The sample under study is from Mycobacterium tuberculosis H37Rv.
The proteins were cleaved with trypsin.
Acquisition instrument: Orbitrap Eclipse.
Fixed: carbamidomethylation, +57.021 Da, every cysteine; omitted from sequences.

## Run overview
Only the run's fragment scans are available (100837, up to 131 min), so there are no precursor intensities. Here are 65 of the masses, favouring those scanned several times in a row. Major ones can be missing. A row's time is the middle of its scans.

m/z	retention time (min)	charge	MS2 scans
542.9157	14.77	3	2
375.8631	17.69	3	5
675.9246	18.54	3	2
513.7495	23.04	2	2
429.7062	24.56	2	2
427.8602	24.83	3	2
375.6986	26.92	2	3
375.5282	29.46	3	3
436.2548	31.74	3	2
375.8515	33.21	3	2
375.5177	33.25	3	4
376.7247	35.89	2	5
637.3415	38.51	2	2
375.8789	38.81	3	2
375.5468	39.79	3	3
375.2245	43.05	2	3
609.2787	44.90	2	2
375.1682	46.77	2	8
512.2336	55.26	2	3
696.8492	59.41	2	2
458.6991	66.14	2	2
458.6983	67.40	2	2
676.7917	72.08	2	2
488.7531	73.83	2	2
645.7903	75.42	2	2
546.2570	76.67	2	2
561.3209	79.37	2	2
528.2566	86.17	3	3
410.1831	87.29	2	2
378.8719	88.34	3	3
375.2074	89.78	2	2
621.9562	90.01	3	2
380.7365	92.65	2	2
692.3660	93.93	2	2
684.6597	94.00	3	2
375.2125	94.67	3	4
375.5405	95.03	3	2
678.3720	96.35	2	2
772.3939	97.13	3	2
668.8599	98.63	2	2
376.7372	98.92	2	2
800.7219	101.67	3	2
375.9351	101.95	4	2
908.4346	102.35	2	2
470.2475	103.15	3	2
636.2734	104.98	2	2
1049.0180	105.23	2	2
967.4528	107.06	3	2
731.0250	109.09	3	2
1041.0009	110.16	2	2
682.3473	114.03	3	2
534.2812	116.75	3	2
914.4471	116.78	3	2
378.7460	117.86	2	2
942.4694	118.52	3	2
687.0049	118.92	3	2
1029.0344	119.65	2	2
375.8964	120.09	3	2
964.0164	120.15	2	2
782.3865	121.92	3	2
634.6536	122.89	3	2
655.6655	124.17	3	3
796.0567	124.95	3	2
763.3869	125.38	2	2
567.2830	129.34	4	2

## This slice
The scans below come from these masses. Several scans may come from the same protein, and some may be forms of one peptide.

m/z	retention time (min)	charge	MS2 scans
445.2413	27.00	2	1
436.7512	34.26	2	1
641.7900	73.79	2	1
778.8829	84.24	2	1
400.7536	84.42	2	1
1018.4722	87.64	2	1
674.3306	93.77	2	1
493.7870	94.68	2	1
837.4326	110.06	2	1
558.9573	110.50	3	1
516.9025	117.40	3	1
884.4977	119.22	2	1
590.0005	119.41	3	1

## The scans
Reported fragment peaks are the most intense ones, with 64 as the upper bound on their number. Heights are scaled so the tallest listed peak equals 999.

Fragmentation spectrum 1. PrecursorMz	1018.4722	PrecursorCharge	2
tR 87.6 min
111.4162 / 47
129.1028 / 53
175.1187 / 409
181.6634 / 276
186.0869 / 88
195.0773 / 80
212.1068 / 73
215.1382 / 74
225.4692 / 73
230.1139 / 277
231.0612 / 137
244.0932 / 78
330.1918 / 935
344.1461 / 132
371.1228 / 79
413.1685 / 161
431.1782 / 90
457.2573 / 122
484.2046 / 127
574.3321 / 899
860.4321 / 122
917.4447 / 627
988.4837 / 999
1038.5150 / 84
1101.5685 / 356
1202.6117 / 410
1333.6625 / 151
Annotation: 175.1187 = y1; 186.0869 = int. AGG; 215.1382 = int. TI; 230.1139 = int. GAT; 231.0612 = b2; 344.1461 = b3; 413.1685 = b4-H2O; 431.1782 = b4; 484.2046 = b5-H2O; 574.3321 = y6; 860.4321 = y9; 917.4447 = y10; 988.4837 = y11; 1101.5685 = y12; 1202.6117 = y13; 1333.6625 = y14
Assignment: DDLSASNMTIAGGNDGGATLR (confidence 99%)
Protein: p-hydroxybenzoic acid--AMP ligase FadD22 (fadD22, P9WQ61)

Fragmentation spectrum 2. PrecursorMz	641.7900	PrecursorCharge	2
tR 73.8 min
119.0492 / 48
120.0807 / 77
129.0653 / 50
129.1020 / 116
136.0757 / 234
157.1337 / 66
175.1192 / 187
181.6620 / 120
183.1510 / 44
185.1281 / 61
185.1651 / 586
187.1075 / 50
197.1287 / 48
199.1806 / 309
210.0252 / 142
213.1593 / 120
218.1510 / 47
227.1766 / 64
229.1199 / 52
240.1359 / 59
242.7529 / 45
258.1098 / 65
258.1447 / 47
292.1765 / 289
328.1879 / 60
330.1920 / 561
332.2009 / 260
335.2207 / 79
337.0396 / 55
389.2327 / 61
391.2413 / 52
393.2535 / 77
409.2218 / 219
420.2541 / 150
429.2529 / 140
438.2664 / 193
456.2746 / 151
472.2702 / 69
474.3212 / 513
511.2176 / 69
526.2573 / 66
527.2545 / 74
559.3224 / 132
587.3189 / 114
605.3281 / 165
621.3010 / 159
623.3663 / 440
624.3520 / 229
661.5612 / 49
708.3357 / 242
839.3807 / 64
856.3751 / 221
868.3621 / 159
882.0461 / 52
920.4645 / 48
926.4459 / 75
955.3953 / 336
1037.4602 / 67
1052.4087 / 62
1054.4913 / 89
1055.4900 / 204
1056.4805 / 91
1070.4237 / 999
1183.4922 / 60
Annotation: 120.0807 = imm F; 175.1192 = y1; 185.1651 = a2; 213.1593 = b2; 328.1879 = b3; 409.2218 = y3; 621.3010 = y5; 708.3357 = y6; 868.3621 = y7; 955.3953 = y8; 1052.4087 = y9-H2O; 1070.4237 = y9
Assignment: VIDSCSPDSFR (confidence 99%)
Protein: p-hydroxybenzoic acid--AMP ligase FadD22 (fadD22, P9WQ61)

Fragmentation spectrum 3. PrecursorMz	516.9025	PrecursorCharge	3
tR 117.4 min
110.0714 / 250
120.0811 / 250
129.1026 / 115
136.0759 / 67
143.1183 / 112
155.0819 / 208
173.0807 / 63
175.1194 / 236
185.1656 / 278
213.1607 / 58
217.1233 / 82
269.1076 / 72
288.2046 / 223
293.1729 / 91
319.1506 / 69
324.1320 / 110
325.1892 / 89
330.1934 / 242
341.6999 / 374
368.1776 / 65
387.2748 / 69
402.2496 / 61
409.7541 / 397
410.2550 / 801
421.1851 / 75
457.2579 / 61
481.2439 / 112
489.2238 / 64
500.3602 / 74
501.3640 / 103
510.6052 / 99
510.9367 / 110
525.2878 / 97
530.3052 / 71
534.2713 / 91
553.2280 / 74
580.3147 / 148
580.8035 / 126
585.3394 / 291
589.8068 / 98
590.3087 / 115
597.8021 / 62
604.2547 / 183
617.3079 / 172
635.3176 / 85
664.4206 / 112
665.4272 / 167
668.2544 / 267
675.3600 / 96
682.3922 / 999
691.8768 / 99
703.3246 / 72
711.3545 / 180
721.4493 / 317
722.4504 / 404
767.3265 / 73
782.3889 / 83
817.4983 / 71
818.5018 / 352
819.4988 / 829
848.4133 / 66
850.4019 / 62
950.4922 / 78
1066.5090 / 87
Annotation: 110.0714 = imm H; 120.0811 = imm F; 175.1194 = y1; 324.1320 = b3; 421.1851 = b4; 489.2238 = y4-CH4SO; 534.2713 = b5; 553.2280 = y4; 604.2547 = y5-CH4SO; 617.3079 = b6-H2O; 635.3176 = b6; 668.2544 = y5; 703.3246 = y6-CH4SO; 767.3265 = y6; 782.3889 = b7
Assignment: HADPLTFVDAM(ox)CR (confidence 99%)
Protein: p-hydroxybenzoic acid--AMP ligase FadD22 (fadD22, P9WQ61)
Apparently also in the isolation window: VLPGYILVR (2+, m/z 515.33): 213.1607 = b2; 387.2748 = y3; 500.3602 = y4; 530.3052 = b5; 817.4983 = y7

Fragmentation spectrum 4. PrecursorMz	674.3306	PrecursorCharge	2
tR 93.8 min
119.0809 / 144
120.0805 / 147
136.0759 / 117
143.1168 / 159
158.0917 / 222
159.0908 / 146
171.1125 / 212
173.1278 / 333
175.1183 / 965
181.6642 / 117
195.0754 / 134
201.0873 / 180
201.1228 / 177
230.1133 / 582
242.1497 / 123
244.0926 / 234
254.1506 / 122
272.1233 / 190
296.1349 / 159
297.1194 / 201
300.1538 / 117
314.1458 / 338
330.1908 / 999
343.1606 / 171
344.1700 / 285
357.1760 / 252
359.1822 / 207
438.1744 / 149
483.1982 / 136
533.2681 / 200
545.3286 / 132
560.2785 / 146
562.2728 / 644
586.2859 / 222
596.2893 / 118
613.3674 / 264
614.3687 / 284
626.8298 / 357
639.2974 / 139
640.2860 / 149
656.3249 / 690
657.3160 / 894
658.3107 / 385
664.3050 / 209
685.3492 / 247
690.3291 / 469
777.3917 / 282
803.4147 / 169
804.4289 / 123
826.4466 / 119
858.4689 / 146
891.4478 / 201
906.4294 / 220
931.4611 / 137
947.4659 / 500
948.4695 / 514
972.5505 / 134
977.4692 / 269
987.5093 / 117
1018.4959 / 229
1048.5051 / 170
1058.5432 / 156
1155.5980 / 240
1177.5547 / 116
Annotation: 143.1168 = a2; 158.0917 = y1-NH3; 171.1125 = b2; 175.1183 = y1; 300.1538 = b3; 533.2681 = y5; 664.3050 = y6; 777.3917 = y7; 906.4294 = y8; 977.4692 = y9; 1048.5051 = y10; 1177.5547 = y11
Assignment: VAEAAELMSEAAR (confidence 99%)
Protein: p-hydroxybenzoic acid--AMP ligase FadD22 (fadD22, P9WQ61)

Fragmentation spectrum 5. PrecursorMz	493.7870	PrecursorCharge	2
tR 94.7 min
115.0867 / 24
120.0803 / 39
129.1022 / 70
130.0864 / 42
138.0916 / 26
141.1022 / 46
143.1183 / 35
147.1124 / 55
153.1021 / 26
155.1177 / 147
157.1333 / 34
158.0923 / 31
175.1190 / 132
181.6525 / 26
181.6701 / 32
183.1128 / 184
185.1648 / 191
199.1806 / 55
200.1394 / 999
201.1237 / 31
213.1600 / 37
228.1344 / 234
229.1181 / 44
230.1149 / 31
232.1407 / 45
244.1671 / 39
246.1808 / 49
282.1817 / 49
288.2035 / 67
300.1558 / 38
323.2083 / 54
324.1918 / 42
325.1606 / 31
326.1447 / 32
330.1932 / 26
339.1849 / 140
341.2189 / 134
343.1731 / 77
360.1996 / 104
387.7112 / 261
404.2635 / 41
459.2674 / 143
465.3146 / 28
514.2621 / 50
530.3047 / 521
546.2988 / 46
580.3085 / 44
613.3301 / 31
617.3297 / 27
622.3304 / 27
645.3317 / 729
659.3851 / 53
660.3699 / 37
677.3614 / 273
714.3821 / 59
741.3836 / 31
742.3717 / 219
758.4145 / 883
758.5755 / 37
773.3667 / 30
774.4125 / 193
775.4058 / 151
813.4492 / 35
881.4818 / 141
Annotation: 158.0923 = y1-NH3; 175.1190 = y1; 185.1648 = a2; 213.1600 = b2; 288.2035 = y2; 339.1849 = y5 2+; 387.7112 = y6 2+; 580.3085 = y4; 677.3614 = y5; 774.4125 = y6
Assignment: VLPPYEIR (confidence 99%)
Protein: p-hydroxybenzoic acid--AMP ligase FadD22 (fadD22, P9WQ61)
Apparently also in the isolation window: NLLDAVQGR (2+, m/z 493.28): 228.1344 = b2; 232.1407 = y2; 341.2189 = b3; 360.1996 = y3; 459.2674 = y4; 530.3047 = y5; 645.3317 = y6; 758.4145 = y7

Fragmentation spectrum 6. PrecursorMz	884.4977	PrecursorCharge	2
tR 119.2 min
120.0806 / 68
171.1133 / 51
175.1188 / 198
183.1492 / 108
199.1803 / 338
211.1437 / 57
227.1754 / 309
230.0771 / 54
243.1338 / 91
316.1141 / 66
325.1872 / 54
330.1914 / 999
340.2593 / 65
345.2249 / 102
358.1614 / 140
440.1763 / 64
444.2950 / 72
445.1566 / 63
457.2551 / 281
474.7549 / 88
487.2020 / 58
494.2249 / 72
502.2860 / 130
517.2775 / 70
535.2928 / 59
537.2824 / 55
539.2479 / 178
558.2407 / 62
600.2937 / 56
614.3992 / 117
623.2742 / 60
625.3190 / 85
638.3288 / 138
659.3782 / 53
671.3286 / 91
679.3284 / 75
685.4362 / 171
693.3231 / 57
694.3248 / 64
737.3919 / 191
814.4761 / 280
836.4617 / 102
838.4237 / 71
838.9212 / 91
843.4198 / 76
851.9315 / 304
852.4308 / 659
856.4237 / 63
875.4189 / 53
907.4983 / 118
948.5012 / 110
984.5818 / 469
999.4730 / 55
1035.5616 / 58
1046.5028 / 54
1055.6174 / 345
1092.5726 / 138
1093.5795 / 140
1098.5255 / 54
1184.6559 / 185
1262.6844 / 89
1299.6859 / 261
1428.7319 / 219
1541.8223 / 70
Annotation: 175.1188 = y1; 199.1803 = a2; 227.1754 = b2; 316.1141 = int. DEA; 340.2593 = b3; 345.2249 = y3; 358.1614 = int. IED; 444.2950 = y4; 445.1566 = int. EDEA; 487.2020 = int. IEDE; 614.3992 = y6; 685.4362 = y7; 814.4761 = y8; 984.5818 = y10; 1055.6174 = y11; 1184.6559 = y12; 1299.6859 = y13; 1428.7319 = y14; 1541.8223 = y15
Assignment: LIIEDEAVAEAAVVAVR (confidence 99%)
Protein: p-hydroxybenzoic acid--AMP ligase FadD22 (fadD22, P9WQ61)

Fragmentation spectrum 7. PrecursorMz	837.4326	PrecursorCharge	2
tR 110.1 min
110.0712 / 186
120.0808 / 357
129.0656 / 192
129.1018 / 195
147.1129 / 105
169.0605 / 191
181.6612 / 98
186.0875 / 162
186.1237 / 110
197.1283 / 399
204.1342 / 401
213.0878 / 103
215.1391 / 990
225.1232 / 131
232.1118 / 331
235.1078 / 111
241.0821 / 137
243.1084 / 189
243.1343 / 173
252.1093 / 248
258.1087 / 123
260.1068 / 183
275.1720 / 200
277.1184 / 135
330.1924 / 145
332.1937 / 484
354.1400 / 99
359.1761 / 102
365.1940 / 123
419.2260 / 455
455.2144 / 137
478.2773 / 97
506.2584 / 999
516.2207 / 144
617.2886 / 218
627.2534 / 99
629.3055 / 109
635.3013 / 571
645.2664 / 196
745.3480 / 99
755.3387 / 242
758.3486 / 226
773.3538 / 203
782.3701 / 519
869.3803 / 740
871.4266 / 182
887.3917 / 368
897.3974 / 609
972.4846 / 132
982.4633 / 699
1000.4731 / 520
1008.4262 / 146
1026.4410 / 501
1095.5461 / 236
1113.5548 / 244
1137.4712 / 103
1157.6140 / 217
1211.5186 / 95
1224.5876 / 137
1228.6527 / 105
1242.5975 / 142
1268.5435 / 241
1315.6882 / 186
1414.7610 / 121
Annotation: 232.1118 = a2; 260.1068 = b2; 359.1761 = b3; 1157.6140 = y11; 1228.6527 = y12; 1315.6882 = y13; 1414.7610 = y14
Assignment: CVVSAGEALELGLAER (confidence 90%)
Protein: p-hydroxybenzoic acid--AMP ligase FadD22 (fadD22, P9WQ61)
Apparently also in the isolation window: EIETYHNLLEGGQEDFESSGAGK (3+, m/z 837.38): 147.1129 = y1; 204.1342 = y2; 243.1343 = b2; 275.1720 = y3; 332.1937 = y4; 419.2260 = y5; 506.2584 = y6; 635.3013 = y7; 782.3701 = y8; 887.3917 = b7; 897.3974 = y9; 1000.4731 = b8; 1026.4410 = y10; 1113.5548 = b9; 1211.5186 = y12; 1242.5975 = b10; 1268.5435 = y13

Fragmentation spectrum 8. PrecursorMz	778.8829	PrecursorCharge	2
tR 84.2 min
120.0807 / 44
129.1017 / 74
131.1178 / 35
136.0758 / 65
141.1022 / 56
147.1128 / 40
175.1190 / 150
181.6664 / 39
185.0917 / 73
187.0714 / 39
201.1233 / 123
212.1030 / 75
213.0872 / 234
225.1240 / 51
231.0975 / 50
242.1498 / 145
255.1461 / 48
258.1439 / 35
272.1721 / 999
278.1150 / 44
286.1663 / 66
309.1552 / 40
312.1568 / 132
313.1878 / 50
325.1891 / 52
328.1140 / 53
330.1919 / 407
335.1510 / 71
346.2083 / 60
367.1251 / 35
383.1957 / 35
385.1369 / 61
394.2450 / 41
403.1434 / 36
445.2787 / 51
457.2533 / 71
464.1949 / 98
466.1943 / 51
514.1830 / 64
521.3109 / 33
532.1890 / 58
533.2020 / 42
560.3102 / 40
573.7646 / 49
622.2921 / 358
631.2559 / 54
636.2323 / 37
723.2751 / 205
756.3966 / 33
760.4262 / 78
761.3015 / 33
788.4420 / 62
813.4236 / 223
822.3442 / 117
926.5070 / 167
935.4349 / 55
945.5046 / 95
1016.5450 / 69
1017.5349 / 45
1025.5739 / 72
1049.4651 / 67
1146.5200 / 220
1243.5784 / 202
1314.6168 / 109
Annotation: 175.1190 = y1; 187.0714 = b2; 255.1461 = y2-NH3; 272.1721 = y2; 312.1568 = int. VDP; 385.1369 = b4-H2O; 403.1434 = b4; 514.1830 = b5-H2O; 532.1890 = b5; 631.2559 = b6; 756.3966 = y7; 813.4236 = y8; 926.5070 = y9; 1025.5739 = y10
Assignment: ADDTEVIGGVNVDPR (confidence 99%)
Protein: p-hydroxybenzoic acid--AMP ligase FadD22 (fadD22, P9WQ61)
Apparently also in the isolation window: IQAPPNLVSGDECR (2+, m/z 778.38): 242.1498 = b2; 313.1878 = b3; 335.1510 = y2; 464.1949 = y3; 723.2751 = y6; 822.3442 = y7; 1049.4651 = y9; 1146.5200 = y10; 1243.5784 = y11; 1314.6168 = y12

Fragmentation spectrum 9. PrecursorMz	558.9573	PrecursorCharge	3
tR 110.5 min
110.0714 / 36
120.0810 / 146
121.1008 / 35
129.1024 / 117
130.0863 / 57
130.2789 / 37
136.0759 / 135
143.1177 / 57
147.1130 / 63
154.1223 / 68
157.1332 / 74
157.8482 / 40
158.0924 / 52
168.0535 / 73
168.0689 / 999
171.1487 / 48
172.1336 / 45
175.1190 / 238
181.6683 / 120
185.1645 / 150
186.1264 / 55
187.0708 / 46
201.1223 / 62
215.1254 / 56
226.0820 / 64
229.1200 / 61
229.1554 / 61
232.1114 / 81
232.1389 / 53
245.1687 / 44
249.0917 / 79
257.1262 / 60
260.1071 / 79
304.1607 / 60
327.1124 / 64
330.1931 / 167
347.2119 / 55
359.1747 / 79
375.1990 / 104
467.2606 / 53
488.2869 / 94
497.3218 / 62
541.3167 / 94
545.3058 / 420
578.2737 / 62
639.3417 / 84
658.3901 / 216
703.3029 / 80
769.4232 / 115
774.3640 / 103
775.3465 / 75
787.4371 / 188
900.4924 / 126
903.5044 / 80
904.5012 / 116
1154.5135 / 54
Annotation: 158.0924 = y1-NH3; 175.1190 = y1; 232.1114 = a2; 260.1071 = b2; 304.1607 = y2; 359.1747 = b3; 375.1990 = y3; 488.2869 = y4; 545.3058 = y5; 658.3901 = y6; 703.3029 = b7; 769.4232 = y7-H2O; 787.4371 = y7
Assignment: CVVSAGEALELGLAER isolated at M+1 (confidence 99%)
Protein: p-hydroxybenzoic acid--AMP ligase FadD22 (fadD22, P9WQ61)

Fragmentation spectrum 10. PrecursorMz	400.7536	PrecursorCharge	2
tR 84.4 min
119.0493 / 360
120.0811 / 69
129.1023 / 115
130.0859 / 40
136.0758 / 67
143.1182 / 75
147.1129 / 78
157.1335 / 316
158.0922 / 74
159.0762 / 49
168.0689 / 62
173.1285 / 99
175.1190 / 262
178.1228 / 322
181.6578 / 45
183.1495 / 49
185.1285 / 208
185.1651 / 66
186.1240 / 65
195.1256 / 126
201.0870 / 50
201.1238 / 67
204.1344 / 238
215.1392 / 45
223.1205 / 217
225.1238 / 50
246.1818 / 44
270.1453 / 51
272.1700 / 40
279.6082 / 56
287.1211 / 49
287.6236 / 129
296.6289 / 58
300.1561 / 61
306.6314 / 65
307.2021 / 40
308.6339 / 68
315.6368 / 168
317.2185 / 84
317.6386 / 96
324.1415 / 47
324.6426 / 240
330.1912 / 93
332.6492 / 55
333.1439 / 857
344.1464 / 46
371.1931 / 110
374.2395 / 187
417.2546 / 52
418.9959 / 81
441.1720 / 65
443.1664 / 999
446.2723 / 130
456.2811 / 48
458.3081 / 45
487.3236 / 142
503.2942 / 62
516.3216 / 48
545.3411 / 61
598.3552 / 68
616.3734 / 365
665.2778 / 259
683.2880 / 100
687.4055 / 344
Annotation: 157.1335 = a2; 158.0922 = y1-NH3; 175.1190 = y1; 185.1285 = b2; 446.2723 = y4; 456.2811 = b5; 545.3411 = y5; 616.3734 = y6
Assignment: LAAVTGLR (confidence 99%)
Protein: p-hydroxybenzoic acid--AMP ligase FadD22 (fadD22, P9WQ61)
Apparently also in the isolation window: IAELGIGK (2+, m/z 400.75): 147.1129 = y1; 204.1344 = y2; 317.2185 = y3; 374.2395 = y4; 487.3236 = y5; 687.4055 = y7

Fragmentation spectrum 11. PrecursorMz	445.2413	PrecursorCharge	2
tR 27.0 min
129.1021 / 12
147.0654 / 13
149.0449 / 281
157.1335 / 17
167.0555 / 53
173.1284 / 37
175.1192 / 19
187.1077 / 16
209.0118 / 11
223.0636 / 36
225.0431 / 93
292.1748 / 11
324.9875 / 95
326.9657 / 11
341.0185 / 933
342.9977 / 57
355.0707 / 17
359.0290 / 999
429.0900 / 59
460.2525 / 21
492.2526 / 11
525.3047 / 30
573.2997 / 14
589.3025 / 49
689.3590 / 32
Annotation: 173.1284 = a2; 175.1192 = y1; 460.2525 = y4; 689.3590 = y6
Assignment: SLTQTPSR (confidence 90%)
Protein: Possible oxidoreductase (Rv0197, L0T2Z1)

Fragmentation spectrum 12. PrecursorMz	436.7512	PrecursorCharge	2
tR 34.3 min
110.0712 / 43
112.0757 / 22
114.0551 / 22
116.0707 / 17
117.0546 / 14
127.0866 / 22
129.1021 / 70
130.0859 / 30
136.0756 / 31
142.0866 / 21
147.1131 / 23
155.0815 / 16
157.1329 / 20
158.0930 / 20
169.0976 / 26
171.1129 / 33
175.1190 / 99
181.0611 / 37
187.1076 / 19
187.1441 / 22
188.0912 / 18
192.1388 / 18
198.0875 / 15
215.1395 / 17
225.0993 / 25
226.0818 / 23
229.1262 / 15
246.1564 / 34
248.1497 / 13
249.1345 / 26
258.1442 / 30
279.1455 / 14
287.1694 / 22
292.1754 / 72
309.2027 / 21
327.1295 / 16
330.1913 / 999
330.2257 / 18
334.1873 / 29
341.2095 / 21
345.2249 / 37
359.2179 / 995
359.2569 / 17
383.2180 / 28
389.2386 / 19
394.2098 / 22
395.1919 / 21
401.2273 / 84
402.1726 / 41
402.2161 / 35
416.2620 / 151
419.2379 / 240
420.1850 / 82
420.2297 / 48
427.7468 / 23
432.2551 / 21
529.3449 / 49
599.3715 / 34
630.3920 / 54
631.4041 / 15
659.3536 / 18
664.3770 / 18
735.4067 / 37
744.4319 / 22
Annotation: 158.0930 = y1-NH3; 175.1190 = y1; 225.0993 = b2-H2O; 226.0818 = b2-NH3; 229.1262 = y2-NH3; 246.1564 = y2; 327.1295 = b3-NH3; 345.2249 = y3; 416.2620 = y4; 427.7468 = precursor-H2O 2+; 529.3449 = y5; 630.3920 = y6; 744.4319 = y7
Assignment: QNTLAVAR (confidence 90%)
Protein: NADH-quinone oxidoreductase subunit N (nuoN, P9WIW9)

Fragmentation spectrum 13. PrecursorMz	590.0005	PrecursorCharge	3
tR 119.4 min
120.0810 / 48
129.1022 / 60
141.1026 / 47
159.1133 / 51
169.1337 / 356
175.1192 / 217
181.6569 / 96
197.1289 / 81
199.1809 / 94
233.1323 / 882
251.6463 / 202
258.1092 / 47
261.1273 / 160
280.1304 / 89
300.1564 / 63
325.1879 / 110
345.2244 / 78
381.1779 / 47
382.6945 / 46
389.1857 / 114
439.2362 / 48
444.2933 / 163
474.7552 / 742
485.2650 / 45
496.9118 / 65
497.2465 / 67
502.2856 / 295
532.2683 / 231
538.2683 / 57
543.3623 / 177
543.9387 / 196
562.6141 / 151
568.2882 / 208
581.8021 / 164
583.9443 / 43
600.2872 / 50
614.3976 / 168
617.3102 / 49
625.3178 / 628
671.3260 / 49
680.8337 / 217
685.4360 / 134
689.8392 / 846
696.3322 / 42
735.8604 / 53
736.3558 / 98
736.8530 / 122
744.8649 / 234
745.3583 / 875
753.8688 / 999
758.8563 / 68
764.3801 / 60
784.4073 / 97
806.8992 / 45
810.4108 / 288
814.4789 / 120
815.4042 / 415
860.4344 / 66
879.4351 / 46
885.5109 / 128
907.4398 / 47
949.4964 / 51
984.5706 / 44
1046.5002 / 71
The same neutral mass as scan 6, at another charge and at about the same time. Recurring here: scan 6's y1, y3, y4, y6, y7 and y8.
Annotation: 175.1192 = y1; 199.1809 = a2; 345.2244 = y3; 444.2933 = y4; 543.3623 = y5; 614.3976 = y6; 685.4360 = y7; 784.4073 = b7; 814.4789 = y8; 885.5109 = y9
Assignment: LIIEDEAVAEAAVVAVR (confidence 90%)
Protein: p-hydroxybenzoic acid--AMP ligase FadD22 (fadD22, P9WQ61)
Apparently also in the isolation window: M(ox)LQESVDALFDNGRR (3+, m/z 589.62): 261.1273 = b2; 389.1857 = b3; 502.2856 = y4; 617.3102 = y5; 764.3801 = y6

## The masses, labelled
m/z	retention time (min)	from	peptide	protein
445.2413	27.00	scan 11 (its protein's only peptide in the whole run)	SLTQTPSR	Possible oxidoreductase (L0T2Z1) (rests on one peptide)
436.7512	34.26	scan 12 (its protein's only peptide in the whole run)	QNTLAVAR	nuoN (rests on one peptide)
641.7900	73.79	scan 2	VIDSCSPDSFR	fadD22
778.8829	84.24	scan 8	ADDTEVIGGVNVDPR	fadD22
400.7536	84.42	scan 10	LAAVTGLR	fadD22
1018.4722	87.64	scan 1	DDLSASNMTIAGGNDGGATLR	fadD22
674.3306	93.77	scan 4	VAEAAELMSEAAR	fadD22
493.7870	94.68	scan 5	VLPPYEIR	fadD22
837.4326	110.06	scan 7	CVVSAGEALELGLAER	fadD22
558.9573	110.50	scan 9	CVVSAGEALELGLAER isolated at M+1	fadD22
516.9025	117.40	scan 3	HADPLTFVDAM(ox)CR	fadD22
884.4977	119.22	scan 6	LIIEDEAVAEAAVVAVR	fadD22
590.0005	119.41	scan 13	LIIEDEAVAEAAVVAVR	fadD22

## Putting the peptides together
- Scans 1, 2, 3, 4, 5, 6, 7, 8, 9, 10 and 13: 9 peptides of p-hydroxybenzoic acid--AMP ligase FadD22 (fadD22, P9WQ61). These scans cover residues 121-133, 167-179, 250-260, 264-279, 318-325, 387-401, 406-422, 512-532 and 589-596 of its 705 residues.